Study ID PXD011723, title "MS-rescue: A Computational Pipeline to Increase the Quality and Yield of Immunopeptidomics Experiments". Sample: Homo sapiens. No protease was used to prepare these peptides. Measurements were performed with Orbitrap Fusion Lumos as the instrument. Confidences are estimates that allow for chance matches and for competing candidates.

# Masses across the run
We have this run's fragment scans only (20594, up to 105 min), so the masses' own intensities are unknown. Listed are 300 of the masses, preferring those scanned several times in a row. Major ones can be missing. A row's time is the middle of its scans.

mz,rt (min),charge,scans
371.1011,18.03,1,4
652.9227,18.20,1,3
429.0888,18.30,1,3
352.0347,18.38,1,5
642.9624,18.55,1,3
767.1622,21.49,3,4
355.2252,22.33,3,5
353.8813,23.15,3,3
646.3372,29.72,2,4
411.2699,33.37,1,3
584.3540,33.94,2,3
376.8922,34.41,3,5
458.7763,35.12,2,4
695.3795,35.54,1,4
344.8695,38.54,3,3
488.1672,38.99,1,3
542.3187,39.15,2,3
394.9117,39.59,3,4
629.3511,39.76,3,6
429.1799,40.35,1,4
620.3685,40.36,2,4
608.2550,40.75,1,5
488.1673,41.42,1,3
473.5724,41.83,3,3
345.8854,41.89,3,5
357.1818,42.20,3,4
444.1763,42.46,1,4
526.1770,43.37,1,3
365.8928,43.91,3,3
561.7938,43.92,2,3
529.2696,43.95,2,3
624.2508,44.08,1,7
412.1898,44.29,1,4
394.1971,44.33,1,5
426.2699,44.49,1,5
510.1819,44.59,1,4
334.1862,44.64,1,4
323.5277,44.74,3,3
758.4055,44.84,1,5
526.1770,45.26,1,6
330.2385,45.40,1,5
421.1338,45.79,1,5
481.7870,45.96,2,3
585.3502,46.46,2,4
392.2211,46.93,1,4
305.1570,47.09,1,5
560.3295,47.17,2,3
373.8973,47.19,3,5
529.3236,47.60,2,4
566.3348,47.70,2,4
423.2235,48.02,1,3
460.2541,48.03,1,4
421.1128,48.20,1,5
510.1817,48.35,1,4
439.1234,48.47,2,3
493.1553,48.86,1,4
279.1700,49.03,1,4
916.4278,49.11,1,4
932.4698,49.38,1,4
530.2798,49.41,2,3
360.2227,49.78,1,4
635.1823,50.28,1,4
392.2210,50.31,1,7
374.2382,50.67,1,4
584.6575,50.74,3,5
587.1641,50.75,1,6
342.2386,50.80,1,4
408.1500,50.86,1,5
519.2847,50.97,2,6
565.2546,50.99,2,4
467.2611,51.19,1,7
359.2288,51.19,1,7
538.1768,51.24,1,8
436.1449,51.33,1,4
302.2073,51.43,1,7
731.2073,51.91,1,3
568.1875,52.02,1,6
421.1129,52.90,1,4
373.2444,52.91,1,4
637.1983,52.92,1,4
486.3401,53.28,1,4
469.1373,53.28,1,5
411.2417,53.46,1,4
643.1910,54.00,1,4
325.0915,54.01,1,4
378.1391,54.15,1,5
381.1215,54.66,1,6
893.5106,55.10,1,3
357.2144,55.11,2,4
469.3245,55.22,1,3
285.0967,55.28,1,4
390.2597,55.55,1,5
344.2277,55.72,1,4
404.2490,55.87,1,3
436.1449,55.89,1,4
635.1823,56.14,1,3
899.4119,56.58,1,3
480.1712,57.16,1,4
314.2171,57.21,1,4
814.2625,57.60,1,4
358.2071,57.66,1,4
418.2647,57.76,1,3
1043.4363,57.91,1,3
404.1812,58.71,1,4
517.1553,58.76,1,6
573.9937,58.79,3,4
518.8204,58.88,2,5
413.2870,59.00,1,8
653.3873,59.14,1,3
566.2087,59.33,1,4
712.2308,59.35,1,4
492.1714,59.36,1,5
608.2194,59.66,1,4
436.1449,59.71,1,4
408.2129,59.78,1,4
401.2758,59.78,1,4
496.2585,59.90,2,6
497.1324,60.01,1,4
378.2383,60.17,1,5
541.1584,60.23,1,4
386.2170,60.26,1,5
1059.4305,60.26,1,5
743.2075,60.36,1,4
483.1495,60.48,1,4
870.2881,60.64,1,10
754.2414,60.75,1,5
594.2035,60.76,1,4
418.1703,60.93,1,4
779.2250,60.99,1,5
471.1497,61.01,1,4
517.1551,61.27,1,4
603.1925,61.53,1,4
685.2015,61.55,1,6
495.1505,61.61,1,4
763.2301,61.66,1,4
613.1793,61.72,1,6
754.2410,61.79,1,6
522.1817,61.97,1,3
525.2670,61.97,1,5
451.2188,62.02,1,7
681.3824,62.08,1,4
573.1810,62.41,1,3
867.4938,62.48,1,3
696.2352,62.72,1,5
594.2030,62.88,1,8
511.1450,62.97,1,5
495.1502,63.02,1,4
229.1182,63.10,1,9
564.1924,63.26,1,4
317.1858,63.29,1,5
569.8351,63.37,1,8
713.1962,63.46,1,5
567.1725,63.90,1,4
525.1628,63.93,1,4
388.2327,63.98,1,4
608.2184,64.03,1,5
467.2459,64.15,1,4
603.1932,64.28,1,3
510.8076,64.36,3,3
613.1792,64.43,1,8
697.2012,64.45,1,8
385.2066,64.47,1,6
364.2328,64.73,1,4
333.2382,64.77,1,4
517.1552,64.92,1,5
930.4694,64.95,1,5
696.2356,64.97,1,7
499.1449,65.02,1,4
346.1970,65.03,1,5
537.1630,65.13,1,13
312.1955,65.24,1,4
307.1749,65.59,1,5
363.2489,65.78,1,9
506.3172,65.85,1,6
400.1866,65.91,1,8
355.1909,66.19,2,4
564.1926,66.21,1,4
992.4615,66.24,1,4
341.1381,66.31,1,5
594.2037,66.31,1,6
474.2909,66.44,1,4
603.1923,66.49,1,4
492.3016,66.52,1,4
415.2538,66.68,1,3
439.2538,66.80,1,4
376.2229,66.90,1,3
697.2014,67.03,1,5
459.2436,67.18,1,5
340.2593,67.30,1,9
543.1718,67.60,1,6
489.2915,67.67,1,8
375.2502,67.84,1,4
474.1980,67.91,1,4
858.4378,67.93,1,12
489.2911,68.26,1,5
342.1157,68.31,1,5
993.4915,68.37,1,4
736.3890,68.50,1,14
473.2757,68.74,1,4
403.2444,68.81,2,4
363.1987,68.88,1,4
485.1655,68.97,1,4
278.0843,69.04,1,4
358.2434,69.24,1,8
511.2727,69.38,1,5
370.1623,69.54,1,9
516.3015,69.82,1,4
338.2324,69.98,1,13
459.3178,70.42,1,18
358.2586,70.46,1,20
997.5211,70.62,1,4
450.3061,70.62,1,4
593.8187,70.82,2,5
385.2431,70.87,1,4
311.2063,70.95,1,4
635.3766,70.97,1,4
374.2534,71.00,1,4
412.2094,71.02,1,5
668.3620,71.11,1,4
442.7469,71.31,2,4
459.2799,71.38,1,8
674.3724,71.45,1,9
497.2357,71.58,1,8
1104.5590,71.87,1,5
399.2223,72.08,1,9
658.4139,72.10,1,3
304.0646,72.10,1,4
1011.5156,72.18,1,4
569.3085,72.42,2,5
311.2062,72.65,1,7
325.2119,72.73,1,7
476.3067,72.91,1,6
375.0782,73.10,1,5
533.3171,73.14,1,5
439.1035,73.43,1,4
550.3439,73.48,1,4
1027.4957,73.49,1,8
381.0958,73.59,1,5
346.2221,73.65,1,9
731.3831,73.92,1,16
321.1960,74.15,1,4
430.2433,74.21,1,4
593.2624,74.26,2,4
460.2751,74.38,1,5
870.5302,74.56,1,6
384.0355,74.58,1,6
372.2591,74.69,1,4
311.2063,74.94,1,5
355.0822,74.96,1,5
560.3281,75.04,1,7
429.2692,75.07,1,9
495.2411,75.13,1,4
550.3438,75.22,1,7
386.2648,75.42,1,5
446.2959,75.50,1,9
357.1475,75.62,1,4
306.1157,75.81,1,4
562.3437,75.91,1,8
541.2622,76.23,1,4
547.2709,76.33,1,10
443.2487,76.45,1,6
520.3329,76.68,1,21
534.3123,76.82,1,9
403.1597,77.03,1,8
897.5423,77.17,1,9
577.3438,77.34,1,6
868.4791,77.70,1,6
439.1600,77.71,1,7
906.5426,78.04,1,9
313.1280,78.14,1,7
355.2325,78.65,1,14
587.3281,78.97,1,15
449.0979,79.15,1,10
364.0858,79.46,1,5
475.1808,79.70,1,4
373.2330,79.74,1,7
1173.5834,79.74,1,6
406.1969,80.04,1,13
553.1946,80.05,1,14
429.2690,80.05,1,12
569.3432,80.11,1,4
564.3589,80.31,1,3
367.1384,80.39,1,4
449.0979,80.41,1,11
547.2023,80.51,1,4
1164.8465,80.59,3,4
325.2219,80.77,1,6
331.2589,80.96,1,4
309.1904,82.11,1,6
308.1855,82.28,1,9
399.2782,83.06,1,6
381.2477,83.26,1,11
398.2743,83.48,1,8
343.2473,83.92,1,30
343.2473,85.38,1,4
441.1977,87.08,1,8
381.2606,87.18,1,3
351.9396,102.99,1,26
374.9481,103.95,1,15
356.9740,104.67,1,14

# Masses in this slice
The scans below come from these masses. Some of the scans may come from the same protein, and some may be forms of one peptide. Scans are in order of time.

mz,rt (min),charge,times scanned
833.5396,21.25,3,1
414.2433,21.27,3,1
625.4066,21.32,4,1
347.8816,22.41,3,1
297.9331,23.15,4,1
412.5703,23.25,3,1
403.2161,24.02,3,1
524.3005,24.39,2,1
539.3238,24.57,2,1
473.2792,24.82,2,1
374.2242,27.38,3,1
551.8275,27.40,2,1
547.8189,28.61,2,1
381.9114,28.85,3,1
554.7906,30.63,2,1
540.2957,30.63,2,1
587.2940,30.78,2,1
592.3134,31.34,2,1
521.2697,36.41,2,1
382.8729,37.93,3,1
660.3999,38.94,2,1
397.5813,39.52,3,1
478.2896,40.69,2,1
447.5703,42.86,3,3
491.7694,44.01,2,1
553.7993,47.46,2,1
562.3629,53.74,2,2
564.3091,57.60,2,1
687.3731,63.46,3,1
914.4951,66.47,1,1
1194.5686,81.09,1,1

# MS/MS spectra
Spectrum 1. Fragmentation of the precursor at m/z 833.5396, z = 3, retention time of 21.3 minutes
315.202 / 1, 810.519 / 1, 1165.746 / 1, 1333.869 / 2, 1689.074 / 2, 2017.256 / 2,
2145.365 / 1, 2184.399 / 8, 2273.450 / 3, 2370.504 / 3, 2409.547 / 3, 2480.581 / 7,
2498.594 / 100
Interpretation: KPKKATKSPAKPKAVKPKAAKPKA
Certainty: 0.90
Protein: Histone H1.5 (H1-5, P16401)
Explained peaks: y3 315.202, y8 810.519, y13 1333.869, y20 2017.256, y21 2145.365, y22 2273.450, y23 2370.504, b11 1165.746, b16 1689.074, b21 2184.399, b23 2409.547, prec 2498.594

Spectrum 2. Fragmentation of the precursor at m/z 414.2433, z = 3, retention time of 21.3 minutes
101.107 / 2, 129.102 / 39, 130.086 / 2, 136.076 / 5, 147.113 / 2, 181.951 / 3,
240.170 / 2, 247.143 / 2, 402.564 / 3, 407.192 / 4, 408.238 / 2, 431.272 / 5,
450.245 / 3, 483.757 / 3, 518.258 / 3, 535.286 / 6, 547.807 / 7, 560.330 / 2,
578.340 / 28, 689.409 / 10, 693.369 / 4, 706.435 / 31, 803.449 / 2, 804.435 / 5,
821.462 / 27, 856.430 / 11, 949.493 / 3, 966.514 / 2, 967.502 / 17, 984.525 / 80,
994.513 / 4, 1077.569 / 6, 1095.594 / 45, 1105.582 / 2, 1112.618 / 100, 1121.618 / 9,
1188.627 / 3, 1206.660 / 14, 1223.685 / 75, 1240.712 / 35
Interpretation: KKYDKFRQK
Certainty: 0.99
Protein: Ras association domain-containing protein 5 (RASSF5, Q8WWW0)
Explained peaks: y1 147.113, y3 431.272, y4 578.340, y5 706.435, y6 821.462, y7 984.525, y8 1112.618, b2 2+ 129.102, b4 535.286, b8 2+ 547.807, y1-NH3 130.086, y4-H2O 560.330, y5-NH3 689.409, y6-H2O 803.449, y6-NH3 804.435, y7-H2O 966.514, y7-NH3 967.502, y7-H2O 2+ 483.757, y8-NH3 1095.594, b2-NH3 240.170, b4-NH3 518.258, a1 101.107, prec-H2O 3+ 408.238, prec 1240.712, int KYD 407.192, immonium Y 136.076

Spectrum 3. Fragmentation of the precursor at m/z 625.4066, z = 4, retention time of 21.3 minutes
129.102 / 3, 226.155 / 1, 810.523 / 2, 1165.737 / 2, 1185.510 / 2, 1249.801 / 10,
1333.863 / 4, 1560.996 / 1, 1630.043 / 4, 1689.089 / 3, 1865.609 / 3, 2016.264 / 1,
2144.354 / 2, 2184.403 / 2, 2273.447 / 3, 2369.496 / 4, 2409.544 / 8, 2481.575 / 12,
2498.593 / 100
Same neutral mass as scan 1, in a different charge state and at about the same time. Recurring here: that scan's b11, b16, b21, b23, y8, y13 and y22.
Interpretation: KPKKATKSPAKPKAVKPKAAKPKA
Certainty: 0.90
Protein: Histone H1.5 (H1-5, P16401)
Explained peaks: y8 810.523, y13 1333.863, y16 1630.043, y22 2273.447, b2 226.155, b11 1165.737, b15 1560.996, b16 1689.089, b21 2184.403, b23 2409.544, prec 2+ 1249.801, prec 2498.593

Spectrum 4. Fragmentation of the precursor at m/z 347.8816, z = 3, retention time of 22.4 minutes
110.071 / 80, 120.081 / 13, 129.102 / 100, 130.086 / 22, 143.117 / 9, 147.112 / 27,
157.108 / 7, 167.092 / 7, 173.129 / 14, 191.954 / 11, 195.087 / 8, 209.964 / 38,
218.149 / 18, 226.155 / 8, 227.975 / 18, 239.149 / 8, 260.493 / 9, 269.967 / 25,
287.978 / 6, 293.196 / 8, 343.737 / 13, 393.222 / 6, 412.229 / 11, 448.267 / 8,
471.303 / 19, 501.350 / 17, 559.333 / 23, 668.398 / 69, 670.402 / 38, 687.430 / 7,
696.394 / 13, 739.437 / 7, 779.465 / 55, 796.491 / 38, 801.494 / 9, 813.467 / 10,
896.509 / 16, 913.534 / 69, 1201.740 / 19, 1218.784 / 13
Interpretation: KVRFVGHAK
Certainty: 0.99
Protein: CCA tRNA nucleotidyltransferase 1, mitochondrial (TRNT1, Q96Q11)
Explained peaks: y1 147.112, y2 218.149, y4 412.229, y8 913.534, b6 687.430, b8 2+ 448.267, y1-H2O 129.102, y1-NH3 130.086, y8-NH3 896.509, b6-NH3 670.402, immonium H 110.071, immonium F 120.081

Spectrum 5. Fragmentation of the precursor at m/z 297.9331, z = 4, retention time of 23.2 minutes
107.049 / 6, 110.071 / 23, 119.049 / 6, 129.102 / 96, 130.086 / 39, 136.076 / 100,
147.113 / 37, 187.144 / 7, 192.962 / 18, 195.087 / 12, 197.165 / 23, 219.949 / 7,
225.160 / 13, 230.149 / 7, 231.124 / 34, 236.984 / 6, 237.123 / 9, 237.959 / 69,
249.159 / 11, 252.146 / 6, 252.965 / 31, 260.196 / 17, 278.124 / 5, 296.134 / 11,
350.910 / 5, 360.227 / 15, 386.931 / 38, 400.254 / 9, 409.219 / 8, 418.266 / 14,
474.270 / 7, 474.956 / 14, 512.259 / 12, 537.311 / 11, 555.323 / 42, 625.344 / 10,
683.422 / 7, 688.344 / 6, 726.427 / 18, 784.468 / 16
Interpretation: KLYTKHGTLK
Certainty: 0.99
Protein: BOS complex subunit NOMO1 (NOMO1, Q15155) (or a close relative)
Explained peaks: y1 147.113, y2 260.196, y4 418.266, y5 555.323, y6 683.422, y7 784.468, y8 2+ 474.270, y1-H2O 129.102, y1-NH3 130.086, y4-H2O 400.254, y5-H2O 537.311, b2-NH3 225.160, int HG 195.087, int TK 230.149, int HGT-H2O 278.124, int HGT 296.134, int HGTL 409.219, immonium H 110.071, immonium Y 136.076

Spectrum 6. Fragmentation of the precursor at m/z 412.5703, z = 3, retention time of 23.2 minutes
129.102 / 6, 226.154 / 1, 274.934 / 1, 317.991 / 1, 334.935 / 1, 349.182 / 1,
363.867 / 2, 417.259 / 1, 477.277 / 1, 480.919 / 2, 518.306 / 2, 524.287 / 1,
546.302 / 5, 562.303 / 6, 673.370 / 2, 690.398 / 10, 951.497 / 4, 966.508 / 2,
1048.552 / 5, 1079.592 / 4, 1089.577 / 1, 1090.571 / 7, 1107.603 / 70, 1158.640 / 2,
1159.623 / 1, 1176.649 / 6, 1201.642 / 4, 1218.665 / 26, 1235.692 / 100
Interpretation: RLFEGRSSRK
Certainty: 0.90
Protein: Poly(ADP-ribose) glycohydrolase (PARG, Q86W56)
Explained peaks: y4 477.277, y6 690.398, y8 966.508, y9 1079.592, b3 417.259, b4 546.302, y1-H2O 129.102, y6-NH3 673.370, a4 518.306, prec 1235.692

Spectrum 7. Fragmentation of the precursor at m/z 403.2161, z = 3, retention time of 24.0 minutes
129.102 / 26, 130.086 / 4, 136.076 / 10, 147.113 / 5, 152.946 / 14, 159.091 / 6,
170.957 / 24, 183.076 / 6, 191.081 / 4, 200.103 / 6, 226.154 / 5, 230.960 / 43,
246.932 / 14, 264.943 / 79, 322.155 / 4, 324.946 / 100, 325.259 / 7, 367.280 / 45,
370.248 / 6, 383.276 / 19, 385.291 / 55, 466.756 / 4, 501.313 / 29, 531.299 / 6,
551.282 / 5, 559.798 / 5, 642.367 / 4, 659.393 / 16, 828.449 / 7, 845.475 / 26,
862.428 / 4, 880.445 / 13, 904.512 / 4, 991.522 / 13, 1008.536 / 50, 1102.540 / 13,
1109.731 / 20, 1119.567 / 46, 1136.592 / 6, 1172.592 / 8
Interpretation: AQYWKRNNK
Certainty: 0.99
Protein: GPN-loop GTPase 1 (GPN1, Q9HCN4)
Explained peaks: y1 147.113, y4 531.299, y5 659.393, y6 845.475, y7 1008.536, y8 1136.592, b2 200.103, y1-H2O 129.102, y1-NH3 130.086, y5-NH3 642.367, y6-NH3 828.449, y8-NH3 1119.567, b2-NH3 183.076, immonium Y 136.076, immonium W 159.091

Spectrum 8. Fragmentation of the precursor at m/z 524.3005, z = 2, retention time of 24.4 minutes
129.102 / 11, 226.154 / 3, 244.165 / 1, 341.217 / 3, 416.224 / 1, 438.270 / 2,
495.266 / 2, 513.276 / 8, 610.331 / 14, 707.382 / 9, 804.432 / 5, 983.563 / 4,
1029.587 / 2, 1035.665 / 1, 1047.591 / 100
Interpretation: RTASPPPPPK
Certainty: 0.99
Protein: Serine/arginine repetitive matrix protein 1 (SRRM1, Q8IYB3)
Explained peaks: y2 244.165, y3 341.217, y4 438.270, b4 416.224, b5 513.276, b6 610.331, b7 707.382, b8 804.432, y1-H2O 129.102, y2-H2O 226.154, b5-H2O 495.266, prec 1047.591

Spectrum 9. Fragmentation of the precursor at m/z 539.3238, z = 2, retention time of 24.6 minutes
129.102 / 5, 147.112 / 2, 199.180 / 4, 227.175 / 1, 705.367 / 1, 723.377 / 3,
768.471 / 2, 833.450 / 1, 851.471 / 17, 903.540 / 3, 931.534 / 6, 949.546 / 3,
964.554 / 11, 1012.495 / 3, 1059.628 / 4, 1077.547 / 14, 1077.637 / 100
Interpretation: ILKERGAYK
Certainty: 0.99
Protein: Phosphoribosyl pyrophosphate synthase-associated protein 1 (PRPSAP1, Q14558)
Explained peaks: y1 147.112, y6 723.377, y7 851.471, y8 964.554, b2 227.175, b7 768.471, b8 931.534, y1-H2O 129.102, y6-H2O 705.367, a2 199.180, a8 903.540, prec 1077.637

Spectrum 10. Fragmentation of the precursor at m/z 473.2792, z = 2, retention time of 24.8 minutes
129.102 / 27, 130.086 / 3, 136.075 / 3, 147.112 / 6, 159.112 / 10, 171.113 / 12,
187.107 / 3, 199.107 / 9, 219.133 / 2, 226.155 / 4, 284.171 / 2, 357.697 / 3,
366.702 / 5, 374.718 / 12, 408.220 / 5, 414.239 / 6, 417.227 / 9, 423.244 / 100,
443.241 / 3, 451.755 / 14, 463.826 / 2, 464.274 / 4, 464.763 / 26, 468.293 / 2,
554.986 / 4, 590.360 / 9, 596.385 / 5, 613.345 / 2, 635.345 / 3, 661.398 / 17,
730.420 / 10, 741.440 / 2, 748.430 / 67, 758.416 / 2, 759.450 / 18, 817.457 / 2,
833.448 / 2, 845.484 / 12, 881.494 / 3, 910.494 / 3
Interpretation: SVYKAIHK
Certainty: 0.99
Protein: Serine/threonine-protein kinase 4 (STK4, Q13043)
Explained peaks: y1 147.112, y2 284.171, y4 468.293, y5 596.385, y6 759.450, b2 187.107, y1-H2O 129.102, y1-NH3 130.086, a2 159.112, prec-H2O 2+ 464.274, prec-NH3 2+ 464.763, immonium Y 136.075
Another precursor seems to contribute: TPSASRKSL/2 at m/z 473.77, with b2 199.107, y2 219.133, y5 590.360, y6 661.398, y7 748.430, y8 845.484

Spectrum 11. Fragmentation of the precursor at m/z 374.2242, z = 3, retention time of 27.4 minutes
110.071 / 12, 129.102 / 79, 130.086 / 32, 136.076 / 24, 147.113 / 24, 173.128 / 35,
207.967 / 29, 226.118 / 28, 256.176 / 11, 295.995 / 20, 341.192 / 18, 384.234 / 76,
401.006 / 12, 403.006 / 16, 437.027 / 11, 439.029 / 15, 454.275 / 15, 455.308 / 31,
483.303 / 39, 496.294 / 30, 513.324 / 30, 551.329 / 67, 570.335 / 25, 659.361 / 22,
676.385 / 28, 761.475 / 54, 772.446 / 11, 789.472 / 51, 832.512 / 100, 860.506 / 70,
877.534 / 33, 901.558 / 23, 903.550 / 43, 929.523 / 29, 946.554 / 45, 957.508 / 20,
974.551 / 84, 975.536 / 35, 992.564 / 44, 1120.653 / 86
Interpretation: RISRYLANK
Certainty: 0.99
Protein: Nucleolar protein 56 (NOP56, O00567)
Explained peaks: y1 147.113, b4 513.324, b5 676.385, b6 789.472, b7 860.506, b8 974.551, y1-H2O 129.102, y1-NH3 130.086, b4-NH3 496.294, b5-NH3 659.361, b6-NH3 772.446, a6 761.475, a7 832.512, a8 946.554, prec 1120.653, immonium Y 136.076

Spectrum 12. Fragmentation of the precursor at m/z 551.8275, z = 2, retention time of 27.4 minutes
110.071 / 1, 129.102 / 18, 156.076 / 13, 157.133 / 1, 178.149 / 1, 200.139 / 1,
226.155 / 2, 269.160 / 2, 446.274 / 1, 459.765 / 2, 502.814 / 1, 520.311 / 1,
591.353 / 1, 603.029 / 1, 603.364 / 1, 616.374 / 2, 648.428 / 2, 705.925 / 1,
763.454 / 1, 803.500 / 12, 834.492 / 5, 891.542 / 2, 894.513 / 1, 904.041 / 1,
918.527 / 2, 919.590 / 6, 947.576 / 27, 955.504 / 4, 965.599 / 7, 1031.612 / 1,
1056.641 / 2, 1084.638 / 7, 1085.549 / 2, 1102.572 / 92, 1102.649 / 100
Interpretation: ALDKRHLLH
Certainty: 0.99
Protein: Amyloid protein-binding protein 2 (APPBP2, Q92624)
Explained peaks: y1 156.076, y2 269.160, y6 803.500, y7 918.527, y7 2+ 459.765, y8 1031.612, b7 834.492, b8 947.576, a2 157.133, prec 1102.649, immonium H 110.071

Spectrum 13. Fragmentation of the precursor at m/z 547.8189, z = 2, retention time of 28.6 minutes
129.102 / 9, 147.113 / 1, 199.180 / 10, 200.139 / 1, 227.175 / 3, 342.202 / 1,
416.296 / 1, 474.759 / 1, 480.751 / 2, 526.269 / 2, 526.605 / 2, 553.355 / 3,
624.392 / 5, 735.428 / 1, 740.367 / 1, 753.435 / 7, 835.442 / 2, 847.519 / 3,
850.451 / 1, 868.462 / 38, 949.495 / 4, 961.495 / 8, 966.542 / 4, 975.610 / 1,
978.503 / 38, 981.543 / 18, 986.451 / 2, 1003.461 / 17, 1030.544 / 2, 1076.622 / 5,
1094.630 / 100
Interpretation: IIDEAHRLK
Certainty: 0.99
Protein: Chromodomain-helicase-DNA-binding protein 9 (CHD9, Q3L8U1) (or a close relative)
Explained peaks: y1 147.113, y3 416.296, y4 553.355, y5 624.392, y6 753.435, y7 868.462, y8 981.543, b2 227.175, b3 342.202, b7 835.442, y1-H2O 129.102, y6-H2O 735.428, y7-H2O 850.451, a2 199.180, prec 1094.630

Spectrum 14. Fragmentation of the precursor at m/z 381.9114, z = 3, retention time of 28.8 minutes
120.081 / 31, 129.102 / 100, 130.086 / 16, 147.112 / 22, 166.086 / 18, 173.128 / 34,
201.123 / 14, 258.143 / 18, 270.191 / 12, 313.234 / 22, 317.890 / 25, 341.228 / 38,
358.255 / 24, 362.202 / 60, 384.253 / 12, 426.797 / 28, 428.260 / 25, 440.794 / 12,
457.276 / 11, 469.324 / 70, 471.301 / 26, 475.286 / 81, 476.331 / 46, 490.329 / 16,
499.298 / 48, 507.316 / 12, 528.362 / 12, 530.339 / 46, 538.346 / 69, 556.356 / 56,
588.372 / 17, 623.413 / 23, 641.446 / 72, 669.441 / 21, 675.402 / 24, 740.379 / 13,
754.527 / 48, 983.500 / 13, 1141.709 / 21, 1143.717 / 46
Interpretation: RIAKSILSQK
Certainty: 0.99
Protein: LINE-1 retrotransposable element ORF2 protein (O00370)
Explained peaks: y1 147.112, y3 362.202, y4 475.286, y5 588.372, y6 675.402, b2 270.191, b3 341.228, b4 469.324, b5 556.356, b6 669.441, y1-H2O 129.102, y1-NH3 130.086, y2-NH3 258.143, y4-H2O 457.276, b5-H2O 538.346, a3 313.234, a5 528.362, a6 641.446, prec 1143.717, int SI-CO 173.128, int SI 201.123

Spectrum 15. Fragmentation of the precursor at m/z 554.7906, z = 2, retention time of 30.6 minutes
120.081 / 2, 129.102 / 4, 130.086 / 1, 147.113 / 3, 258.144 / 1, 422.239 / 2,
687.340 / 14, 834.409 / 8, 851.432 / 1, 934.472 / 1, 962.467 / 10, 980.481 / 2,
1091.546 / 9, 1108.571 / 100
Interpretation: RLNTSDFQK
Certainty: 0.90
Protein: Proline-rich AKT1 substrate 1 (AKT1S1, Q96B36)
Explained peaks: y1 147.113, y3 422.239, b6 687.340, b7 834.409, b8 962.467, y1-H2O 129.102, y1-NH3 130.086, y2-NH3 258.144, a8 934.472, prec 1108.571, immonium F 120.081

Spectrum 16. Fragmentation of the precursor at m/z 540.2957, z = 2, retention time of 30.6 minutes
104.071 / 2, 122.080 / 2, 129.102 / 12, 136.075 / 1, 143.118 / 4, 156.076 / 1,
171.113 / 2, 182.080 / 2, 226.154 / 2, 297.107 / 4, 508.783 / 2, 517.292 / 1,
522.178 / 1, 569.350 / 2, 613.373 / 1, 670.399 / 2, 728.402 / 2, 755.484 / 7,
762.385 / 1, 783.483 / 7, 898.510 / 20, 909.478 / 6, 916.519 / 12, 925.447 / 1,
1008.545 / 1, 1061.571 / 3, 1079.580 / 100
Interpretation: AVNRKTIDY
Certainty: 0.99
Protein: pre-mRNA 3' end processing protein WDR33 (WDR33, Q9C0J8)
Explained peaks: y1 182.080, y2 297.107, y7 909.478, y8 1008.545, b2 171.113, b5 569.350, b6 670.399, b7 783.483, b8 898.510, a2 143.118, a7 755.484, prec 1079.580, immonium Y 136.075

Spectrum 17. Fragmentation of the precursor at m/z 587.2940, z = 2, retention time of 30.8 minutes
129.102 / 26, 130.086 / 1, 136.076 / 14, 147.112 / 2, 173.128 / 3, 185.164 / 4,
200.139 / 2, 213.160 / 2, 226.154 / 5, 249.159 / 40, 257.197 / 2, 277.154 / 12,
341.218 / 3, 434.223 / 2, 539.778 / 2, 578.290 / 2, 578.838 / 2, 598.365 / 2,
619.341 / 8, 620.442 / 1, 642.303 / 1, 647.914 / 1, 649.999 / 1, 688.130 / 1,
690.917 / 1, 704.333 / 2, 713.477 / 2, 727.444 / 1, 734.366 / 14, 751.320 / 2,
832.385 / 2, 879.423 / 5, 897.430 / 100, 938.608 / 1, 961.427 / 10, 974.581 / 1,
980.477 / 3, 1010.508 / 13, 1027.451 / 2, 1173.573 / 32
Interpretation: YIYDGKTGEK
Certainty: 0.99
Protein: WD repeat-containing protein 1 (WDR1, O75083)
Explained peaks: y1 147.112, y4 434.223, y6 619.341, y7 734.366, y8 897.430, y9 1010.508, b2 277.154, y1-H2O 129.102, y1-NH3 130.086, y8-H2O 879.423, a2 249.159, prec-H2O 2+ 578.290, prec 1173.573, immonium Y 136.076

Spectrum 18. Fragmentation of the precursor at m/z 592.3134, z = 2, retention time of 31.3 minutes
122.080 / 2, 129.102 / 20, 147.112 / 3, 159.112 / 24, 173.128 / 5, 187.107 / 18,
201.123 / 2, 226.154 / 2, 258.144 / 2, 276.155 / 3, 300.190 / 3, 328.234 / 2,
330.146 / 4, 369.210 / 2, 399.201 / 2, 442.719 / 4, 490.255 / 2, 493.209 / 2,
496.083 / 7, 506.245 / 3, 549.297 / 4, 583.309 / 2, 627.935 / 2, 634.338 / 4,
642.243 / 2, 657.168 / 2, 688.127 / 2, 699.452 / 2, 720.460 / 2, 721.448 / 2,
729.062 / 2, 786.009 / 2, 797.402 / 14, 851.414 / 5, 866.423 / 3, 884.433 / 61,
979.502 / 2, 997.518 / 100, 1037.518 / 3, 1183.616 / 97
Interpretation: SVISYKTEEK
Certainty: 0.99
Protein: ATP synthase F(1) complex subunit gamma, mitochondrial (ATP5F1C, P36542)
Explained peaks: y1 147.112, y2 276.155, y4 506.245, y5 634.338, y6 797.402, y6 2+ 399.201, y7 884.433, y7 2+ 442.719, y8 997.518, b2 187.107, b3 300.190, b9 1037.518, y1-H2O 129.102, y2-H2O 258.144, y7-H2O 866.423, y8-H2O 979.502, y8-H2O 2+ 490.255, b4-H2O 369.210, a2 159.112, prec-H2O 2+ 583.309, prec 1183.616, int IS-CO 173.128, int IS 201.123

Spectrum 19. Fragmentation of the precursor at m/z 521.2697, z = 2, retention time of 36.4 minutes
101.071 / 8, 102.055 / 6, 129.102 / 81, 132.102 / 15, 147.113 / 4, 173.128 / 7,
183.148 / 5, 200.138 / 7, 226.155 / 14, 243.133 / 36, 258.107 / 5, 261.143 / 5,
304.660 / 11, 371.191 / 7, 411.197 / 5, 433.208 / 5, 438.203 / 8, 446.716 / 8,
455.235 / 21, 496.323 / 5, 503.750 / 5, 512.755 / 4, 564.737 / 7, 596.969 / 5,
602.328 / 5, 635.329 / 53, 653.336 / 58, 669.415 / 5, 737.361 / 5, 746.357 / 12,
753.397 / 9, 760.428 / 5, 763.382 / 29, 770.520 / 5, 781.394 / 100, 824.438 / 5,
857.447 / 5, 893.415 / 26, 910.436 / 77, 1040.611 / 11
Interpretation: SPRNPTQEL
Certainty: 0.99
Protein: Serine/threonine-protein kinase DCLK3 (DCLK3, Q9C098)
Explained peaks: y1 132.102, y2 261.143, y7 857.447, b4 455.235, b6 653.336, b7 781.394, b8 910.436, y2-H2O 243.133, y3-H2O 371.191, b6-H2O 635.329, b7-H2O 763.382, b8-NH3 893.415, b8-H2O 2+ 446.716, a7 753.397, prec-NH3 2+ 512.755, int QE 258.107, immonium Q 101.071, immonium E 102.055

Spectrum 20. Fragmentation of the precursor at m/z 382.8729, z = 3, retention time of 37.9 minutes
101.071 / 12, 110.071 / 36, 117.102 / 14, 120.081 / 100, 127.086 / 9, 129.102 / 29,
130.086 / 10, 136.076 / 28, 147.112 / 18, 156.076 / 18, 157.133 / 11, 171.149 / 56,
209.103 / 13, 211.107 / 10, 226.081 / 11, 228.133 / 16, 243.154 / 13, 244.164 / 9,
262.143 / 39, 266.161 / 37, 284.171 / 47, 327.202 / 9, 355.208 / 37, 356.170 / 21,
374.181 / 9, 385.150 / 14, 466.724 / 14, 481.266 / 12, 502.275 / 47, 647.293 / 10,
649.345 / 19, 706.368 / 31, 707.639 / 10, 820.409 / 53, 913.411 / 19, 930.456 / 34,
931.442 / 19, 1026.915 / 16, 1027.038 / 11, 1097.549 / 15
Interpretation: VVQNGFFAHK
Certainty: 0.99
Protein: Arachidonate 5-lipoxygenase-activating protein (ALOX5AP, P20292)
Explained peaks: y1 147.112, y2 284.171, y3 355.208, y4 502.275, y5 649.345, y6 706.368, y7 820.409, b3 327.202, y1-H2O 129.102, y1-NH3 130.086, y2-H2O 266.161, y8-NH3 931.442, a2 171.149, int AH 209.103, int VQ 228.133, int FAH 356.170, immonium Q 101.071, immonium H 110.071, immonium F 120.081

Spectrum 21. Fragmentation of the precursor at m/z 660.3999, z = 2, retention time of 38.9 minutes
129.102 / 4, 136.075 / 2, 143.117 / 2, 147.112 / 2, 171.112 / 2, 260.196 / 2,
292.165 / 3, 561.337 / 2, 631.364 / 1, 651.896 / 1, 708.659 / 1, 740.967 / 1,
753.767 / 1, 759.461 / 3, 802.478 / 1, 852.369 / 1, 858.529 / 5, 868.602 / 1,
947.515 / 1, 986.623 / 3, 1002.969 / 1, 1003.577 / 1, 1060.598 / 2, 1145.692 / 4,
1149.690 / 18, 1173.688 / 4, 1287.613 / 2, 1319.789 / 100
Interpretation: AVYKVKEELLK
Certainty: 0.99
Protein: Activating transcription factor 7-interacting protein 1 (ATF7IP, Q6VMQ6)
Explained peaks: y1 147.112, y2 260.196, y5 631.364, y6 759.461, y7 858.529, y8 986.623, y9 1149.690, b2 171.112, b5 561.337, b8 947.515, b9 1060.598, b10 1173.688, y1-H2O 129.102, a2 143.117, a10 1145.692, prec 1319.789, immonium Y 136.075

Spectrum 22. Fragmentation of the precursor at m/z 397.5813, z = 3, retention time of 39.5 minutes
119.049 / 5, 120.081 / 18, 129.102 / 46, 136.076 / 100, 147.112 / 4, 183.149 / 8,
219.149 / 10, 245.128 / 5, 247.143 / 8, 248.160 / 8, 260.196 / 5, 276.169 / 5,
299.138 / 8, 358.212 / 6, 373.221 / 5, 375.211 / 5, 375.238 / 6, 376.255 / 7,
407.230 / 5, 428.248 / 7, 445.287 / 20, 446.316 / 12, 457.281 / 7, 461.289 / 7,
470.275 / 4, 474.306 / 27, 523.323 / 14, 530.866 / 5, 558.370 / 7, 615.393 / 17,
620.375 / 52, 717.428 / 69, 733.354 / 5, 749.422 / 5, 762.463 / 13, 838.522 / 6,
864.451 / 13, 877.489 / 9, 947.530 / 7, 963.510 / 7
Interpretation: KVFVPPFKTK
Certainty: 0.99
Protein: Breast cancer type 2 susceptibility protein (BRCA2, P51587)
Explained peaks: y1 147.112, y2 248.160, y3 376.255, y4 523.323, y5 620.375, y6 717.428, b3 375.238, b4 474.306, y1-H2O 129.102, b3-NH3 358.212, b4-NH3 457.281, int PFK 373.221, int PPFK 470.275, immonium F 120.081

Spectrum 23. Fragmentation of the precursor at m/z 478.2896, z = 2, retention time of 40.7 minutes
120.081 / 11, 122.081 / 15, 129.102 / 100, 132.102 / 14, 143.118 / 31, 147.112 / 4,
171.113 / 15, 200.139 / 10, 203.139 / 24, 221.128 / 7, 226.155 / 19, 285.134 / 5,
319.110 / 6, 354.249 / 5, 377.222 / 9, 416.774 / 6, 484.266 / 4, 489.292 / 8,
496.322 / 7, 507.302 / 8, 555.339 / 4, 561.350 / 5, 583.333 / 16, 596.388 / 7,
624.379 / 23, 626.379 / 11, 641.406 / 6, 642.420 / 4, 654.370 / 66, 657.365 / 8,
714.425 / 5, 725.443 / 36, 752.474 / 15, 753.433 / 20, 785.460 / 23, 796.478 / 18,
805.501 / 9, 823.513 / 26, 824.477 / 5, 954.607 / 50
Interpretation: AVAKHFVAL
Certainty: 0.99
Protein: Glucose-6-phosphate isomerase (GPI, P06744)
Explained peaks: y1 132.102, y2 203.139, y6 714.425, y7 785.460, b2 171.113, b5 507.302, b6 654.370, b7 753.433, b7 2+ 377.222, b8 824.477, b5-H2O 489.292, a2 143.118, a6 626.379, a7 725.443, a8 796.478, int AKHF 484.266, immonium F 120.081

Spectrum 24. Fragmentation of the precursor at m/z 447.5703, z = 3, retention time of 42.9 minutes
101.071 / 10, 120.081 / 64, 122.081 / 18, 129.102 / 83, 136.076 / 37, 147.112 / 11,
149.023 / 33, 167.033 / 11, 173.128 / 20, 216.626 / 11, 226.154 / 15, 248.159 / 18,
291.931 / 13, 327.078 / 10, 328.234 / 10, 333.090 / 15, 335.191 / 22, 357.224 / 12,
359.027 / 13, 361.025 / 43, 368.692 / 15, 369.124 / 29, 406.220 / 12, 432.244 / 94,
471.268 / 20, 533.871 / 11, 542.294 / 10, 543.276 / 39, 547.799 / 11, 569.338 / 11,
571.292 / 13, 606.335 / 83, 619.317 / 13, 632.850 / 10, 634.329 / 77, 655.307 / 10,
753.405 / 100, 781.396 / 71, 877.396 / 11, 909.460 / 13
Interpretation: SIRNYFQPSTK
Certainty: 0.99
Protein: Nibrin (NBN, O60934)
Explained peaks: y1 147.112, y2 248.159, y3 335.191, y4 432.244, y4 2+ 216.626, b3 357.224, b4 471.268, b5 634.329, b6 781.396, b7 909.460, y1-H2O 129.102, y5-H2O 542.294, y5-NH3 543.276, a2 173.128, a5 606.335, a6 753.405, immonium Q 101.071, immonium F 120.081, immonium Y 136.076

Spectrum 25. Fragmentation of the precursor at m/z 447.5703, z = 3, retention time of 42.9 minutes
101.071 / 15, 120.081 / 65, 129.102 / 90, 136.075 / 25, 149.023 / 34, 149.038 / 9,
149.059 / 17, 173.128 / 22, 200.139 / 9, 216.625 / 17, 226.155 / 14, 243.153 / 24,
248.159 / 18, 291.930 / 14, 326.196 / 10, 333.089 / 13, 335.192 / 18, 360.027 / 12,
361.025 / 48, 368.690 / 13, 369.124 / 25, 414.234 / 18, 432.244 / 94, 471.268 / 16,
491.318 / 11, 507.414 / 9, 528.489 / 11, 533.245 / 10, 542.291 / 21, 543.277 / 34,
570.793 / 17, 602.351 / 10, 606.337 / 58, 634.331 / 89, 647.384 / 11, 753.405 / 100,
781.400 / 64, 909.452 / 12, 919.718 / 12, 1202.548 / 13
Same precursor as scan 24 and at about the same time. Shared peaks include scan 24's b4, b5, b6, b7, y2, y3, y4 and y4 2+.
Interpretation: SIRNYFQPSTK
Certainty: 0.99
Protein: Nibrin (NBN, O60934)
Explained peaks: y2 248.159, y3 335.192, y4 432.244, y4 2+ 216.625, y9 2+ 570.793, b4 471.268, b5 634.331, b6 781.400, b7 909.452, y1-H2O 129.102, y4-H2O 414.234, y5-H2O 542.291, y5-NH3 543.277, a2 173.128, a5 606.337, a6 753.405, immonium Q 101.071, immonium F 120.081, immonium Y 136.075

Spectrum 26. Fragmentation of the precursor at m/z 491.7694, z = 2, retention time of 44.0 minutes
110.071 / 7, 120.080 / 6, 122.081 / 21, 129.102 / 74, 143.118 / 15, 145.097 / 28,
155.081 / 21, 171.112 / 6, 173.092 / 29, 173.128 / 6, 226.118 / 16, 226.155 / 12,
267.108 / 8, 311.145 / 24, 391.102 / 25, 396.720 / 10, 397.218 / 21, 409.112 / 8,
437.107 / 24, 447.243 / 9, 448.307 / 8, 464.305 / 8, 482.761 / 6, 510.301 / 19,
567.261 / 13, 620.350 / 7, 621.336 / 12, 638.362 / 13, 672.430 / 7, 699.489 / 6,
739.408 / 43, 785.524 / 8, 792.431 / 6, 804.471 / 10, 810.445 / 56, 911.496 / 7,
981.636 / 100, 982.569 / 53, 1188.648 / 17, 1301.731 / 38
Interpretation: ATATQLLQH
Certainty: 0.99
Protein: Serine/threonine-protein kinase 4 (STK4, Q13043) (or a close relative)
Explained peaks: y3 397.218, y4 510.301, y5 638.362, y6 739.408, y7 810.445, y8 911.496, b2 173.092, y2-NH3 267.108, y5-NH3 621.336, y7-H2O 792.431, y7-H2O 2+ 396.720, y8-H2O 2+ 447.243, b2-H2O 155.081, b3-H2O 226.118, a2 145.097, prec-H2O 2+ 482.761, immonium H 110.071

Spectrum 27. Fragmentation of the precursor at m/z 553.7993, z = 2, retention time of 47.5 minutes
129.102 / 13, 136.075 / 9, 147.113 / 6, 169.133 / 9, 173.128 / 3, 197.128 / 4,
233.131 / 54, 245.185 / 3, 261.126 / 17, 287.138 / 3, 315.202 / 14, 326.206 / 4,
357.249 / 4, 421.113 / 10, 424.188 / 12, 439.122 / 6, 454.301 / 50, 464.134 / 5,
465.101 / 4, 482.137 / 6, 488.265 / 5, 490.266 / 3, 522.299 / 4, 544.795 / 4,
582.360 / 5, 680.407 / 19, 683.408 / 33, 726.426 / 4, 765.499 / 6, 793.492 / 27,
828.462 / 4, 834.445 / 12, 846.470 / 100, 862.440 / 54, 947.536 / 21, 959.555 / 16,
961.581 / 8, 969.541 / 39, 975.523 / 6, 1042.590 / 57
Interpretation: M[Oxidation]LYTQPPLK
Certainty: 0.99
Protein: Mediator of RNA polymerase II transcription subunit 15 (MED15, Q96RN5)
Explained peaks: y1 147.113, y3 357.249, y4 454.301, y5 582.360, y6 683.408, y7 846.470, y8 959.555, b2 261.126, b3 424.188, y1-H2O 129.102, y7-H2O 828.462, b2-CH4SO 197.128, a2 233.131, prec-H2O 2+ 544.795, immonium Y 136.075

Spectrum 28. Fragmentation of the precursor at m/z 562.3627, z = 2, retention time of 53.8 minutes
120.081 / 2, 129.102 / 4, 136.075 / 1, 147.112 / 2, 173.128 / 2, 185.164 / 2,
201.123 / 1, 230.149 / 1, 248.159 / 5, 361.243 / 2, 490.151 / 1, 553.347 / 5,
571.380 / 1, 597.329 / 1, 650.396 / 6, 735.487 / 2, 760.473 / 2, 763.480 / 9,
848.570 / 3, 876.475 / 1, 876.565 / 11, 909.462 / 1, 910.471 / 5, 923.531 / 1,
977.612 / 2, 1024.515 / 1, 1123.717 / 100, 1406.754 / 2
Interpretation: VRVPTIPITK
Certainty: 0.85
Close rivals: VRVPTPIITK (0.05)
Two adjacent residues could be the other way round.
Protein: Lysine-specific demethylase 2A (KDM2A, Q9Y2K7)
Explained peaks, assuming the first: y1 147.112, y2 248.159, y3 361.243, y5 571.380, b5 553.347, b7 763.480, b8 876.565, b9 977.612, y1-H2O 129.102, y2-H2O 230.149, a7 735.487, a8 848.570, prec 1123.717

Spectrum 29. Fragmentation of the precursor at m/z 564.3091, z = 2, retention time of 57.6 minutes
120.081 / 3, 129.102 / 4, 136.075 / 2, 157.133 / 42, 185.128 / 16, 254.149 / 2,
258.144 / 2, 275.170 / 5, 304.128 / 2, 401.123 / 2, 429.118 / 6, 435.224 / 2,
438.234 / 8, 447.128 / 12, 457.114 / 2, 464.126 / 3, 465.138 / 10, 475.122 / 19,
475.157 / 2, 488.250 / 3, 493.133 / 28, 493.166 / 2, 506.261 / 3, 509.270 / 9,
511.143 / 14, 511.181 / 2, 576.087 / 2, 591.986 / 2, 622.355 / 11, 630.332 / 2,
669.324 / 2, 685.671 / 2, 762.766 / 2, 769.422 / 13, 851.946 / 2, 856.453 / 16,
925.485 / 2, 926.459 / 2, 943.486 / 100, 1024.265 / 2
Interpretation: AISSFIAYQK
Certainty: 0.99
Protein: CD99 antigen (CD99, P14209)
Explained peaks: y2 275.170, y3 438.234, y4 509.270, y5 622.355, y6 769.422, y7 856.453, y8 943.486, b2 185.128, b5 506.261, y1-H2O 129.102, y2-NH3 258.144, y8-NH3 926.459, b3-H2O 254.149, b5-H2O 488.250, a2 157.133, int ISSF 435.224, immonium F 120.081, immonium Y 136.075

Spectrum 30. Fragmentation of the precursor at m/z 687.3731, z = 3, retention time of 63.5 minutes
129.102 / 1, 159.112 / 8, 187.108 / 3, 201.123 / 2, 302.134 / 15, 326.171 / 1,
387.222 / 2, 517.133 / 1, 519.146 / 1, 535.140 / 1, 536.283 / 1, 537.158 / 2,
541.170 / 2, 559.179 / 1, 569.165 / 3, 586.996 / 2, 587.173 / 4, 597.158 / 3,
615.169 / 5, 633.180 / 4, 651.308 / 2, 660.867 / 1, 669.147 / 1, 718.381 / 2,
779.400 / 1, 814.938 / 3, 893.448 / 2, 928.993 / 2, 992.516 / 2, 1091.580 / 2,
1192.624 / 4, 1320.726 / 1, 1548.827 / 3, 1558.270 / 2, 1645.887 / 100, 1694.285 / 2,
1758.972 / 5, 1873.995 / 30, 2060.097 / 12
Interpretation: SVDIPLDKTVVNKDVFRD
Certainty: 0.99
Protein: Large ribosomal subunit protein eL27 (RPL27, P61353)
Explained peaks: y4 536.283, y5 651.308, y6 779.400, y7 893.448, y8 992.516, y9 1091.580, y10 1192.624, y11 1320.726, y11 2+ 660.867, y12 2+ 718.381, y13 1548.827, y14 1645.887, y15 1758.972, y15 3+ 586.996, y16 1873.995, b2 187.108, b3 302.134, y14-NH3 2+ 814.938, y16-NH3 2+ 928.993, a2 159.112, prec 2060.097, int TV 201.123, int DIP 326.171

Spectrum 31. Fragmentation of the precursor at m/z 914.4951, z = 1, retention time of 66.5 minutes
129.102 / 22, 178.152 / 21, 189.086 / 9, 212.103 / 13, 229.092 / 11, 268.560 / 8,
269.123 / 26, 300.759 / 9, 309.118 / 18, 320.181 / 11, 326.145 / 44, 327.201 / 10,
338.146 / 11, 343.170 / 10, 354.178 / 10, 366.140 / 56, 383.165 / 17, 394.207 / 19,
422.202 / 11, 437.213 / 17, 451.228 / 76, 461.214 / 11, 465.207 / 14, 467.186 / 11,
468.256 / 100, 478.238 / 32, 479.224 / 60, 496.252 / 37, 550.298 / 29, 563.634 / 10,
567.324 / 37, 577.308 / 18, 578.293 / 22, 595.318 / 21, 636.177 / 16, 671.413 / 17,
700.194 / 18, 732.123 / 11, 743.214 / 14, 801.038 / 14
Interpretation: GPNGGIVTSL
Certainty: 0.99
Protein: GPN-loop GTPase 1 (GPN1, Q9HCN4)
Explained peaks: y3 320.181, b3 269.123, b4 326.145, b5 383.165, b6 496.252, b7 595.318, b5-NH3 366.140, b6-H2O 478.238, b6-NH3 479.224, b7-H2O 577.308, b7-NH3 578.293, a6 468.256, a7 567.324, int NGG 229.092, int GGIV 327.201

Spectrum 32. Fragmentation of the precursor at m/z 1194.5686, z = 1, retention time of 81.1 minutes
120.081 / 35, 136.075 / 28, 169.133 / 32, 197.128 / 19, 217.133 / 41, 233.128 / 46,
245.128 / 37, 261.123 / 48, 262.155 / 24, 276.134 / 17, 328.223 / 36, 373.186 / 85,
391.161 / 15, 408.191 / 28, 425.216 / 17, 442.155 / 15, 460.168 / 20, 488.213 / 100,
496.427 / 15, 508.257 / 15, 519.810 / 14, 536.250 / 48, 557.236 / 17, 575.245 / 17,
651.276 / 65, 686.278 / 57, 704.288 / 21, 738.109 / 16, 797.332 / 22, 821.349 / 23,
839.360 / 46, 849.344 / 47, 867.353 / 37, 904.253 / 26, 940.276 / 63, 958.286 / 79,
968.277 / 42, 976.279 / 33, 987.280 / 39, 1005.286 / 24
Interpretation: YPFQDSEPVL
Certainty: 0.99
Protein: Tribbles homolog 3 (TRIB3, Q96RU7)
Explained peaks: y3 328.223, b2 261.123, b3 408.191, b4 536.250, b5 651.276, b7 867.353, b7-H2O 849.344, a2 233.128, a4 508.257, a7 839.360, int PFQ 373.186, int FQD 391.161, int QDSE 460.168, int PFQD 488.213, int PFQDS 575.245, int PFQDSE 704.288, immonium F 120.081, immonium Y 136.075

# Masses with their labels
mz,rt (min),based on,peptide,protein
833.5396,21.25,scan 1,KPKKATKSPAKPKAVKPKAAKPKA,H1-5
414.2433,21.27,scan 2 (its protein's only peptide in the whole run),KKYDKFRQK,RASSF5 (rests on one peptide)
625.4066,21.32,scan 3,KPKKATKSPAKPKAVKPKAAKPKA,H1-5
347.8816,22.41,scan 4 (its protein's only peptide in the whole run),KVRFVGHAK,TRNT1 (rests on one peptide)
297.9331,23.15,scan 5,KLYTKHGTLK,NOMO1 (or a close relative)
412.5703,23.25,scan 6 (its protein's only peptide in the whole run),RLFEGRSSRK,PARG (rests on one peptide)
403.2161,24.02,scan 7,AQYWKRNNK,GPN1
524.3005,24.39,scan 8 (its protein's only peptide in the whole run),RTASPPPPPK,SRRM1 (rests on one peptide)
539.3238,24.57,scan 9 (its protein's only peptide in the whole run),ILKERGAYK,PRPSAP1 (rests on one peptide)
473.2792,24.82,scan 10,SVYKAIHK,STK4
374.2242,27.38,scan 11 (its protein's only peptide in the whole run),RISRYLANK,NOP56 (rests on one peptide)
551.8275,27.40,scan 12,ALDKRHLLH,APPBP2
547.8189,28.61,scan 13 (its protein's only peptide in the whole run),IIDEAHRLK,CHD9 (or a close relative) (rests on one peptide)
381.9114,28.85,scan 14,RIAKSILSQK,LINE-1 retrotransposable element ORF2 protein (O00370)
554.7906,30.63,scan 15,RLNTSDFQK,AKT1S1
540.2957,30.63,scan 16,AVNRKTIDY,WDR33
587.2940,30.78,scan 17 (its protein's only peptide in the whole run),YIYDGKTGEK,WDR1 (rests on one peptide)
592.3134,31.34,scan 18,SVISYKTEEK,ATP5F1C
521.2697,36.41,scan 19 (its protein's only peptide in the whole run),SPRNPTQEL,DCLK3 (rests on one peptide)
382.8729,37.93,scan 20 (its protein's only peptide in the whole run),VVQNGFFAHK,ALOX5AP (rests on one peptide)
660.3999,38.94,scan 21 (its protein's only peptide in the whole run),AVYKVKEELLK,ATF7IP (rests on one peptide)
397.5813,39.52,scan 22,KVFVPPFKTK,BRCA2
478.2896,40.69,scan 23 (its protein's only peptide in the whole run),AVAKHFVAL,GPI (rests on one peptide)
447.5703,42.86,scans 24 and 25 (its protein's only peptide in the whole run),SIRNYFQPSTK,NBN (rests on one peptide)
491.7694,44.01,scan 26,ATATQLLQH,STK4 (or a close relative)
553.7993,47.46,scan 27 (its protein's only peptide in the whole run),M[Oxidation]LYTQPPLK,MED15 (rests on one peptide)
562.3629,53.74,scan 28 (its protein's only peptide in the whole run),VRVPTIPITK,KDM2A (rests on one peptide)
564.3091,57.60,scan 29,AISSFIAYQK,CD99
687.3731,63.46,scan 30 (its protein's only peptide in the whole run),SVDIPLDKTVVNKDVFRD,RPL27 (rests on one peptide)
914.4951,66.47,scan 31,GPNGGIVTSL,GPN1
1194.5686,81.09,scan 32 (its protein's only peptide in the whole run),YPFQDSEPVL,TRIB3 (rests on one peptide)

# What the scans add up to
- Scans 7 and 31: 2 peptides of GPN-loop GTPase 1 (GPN1, Q9HCN4). These scans cover residues 86-95 and 366-374 of its 374 residues.
- Scans 10 and 26: 2 peptides of Serine/threonine-protein kinase 4 (STK4, Q13043). These scans cover residues 43-50 and 270-278 of its 487 residues. 1 of the peptides could also come from a close relative.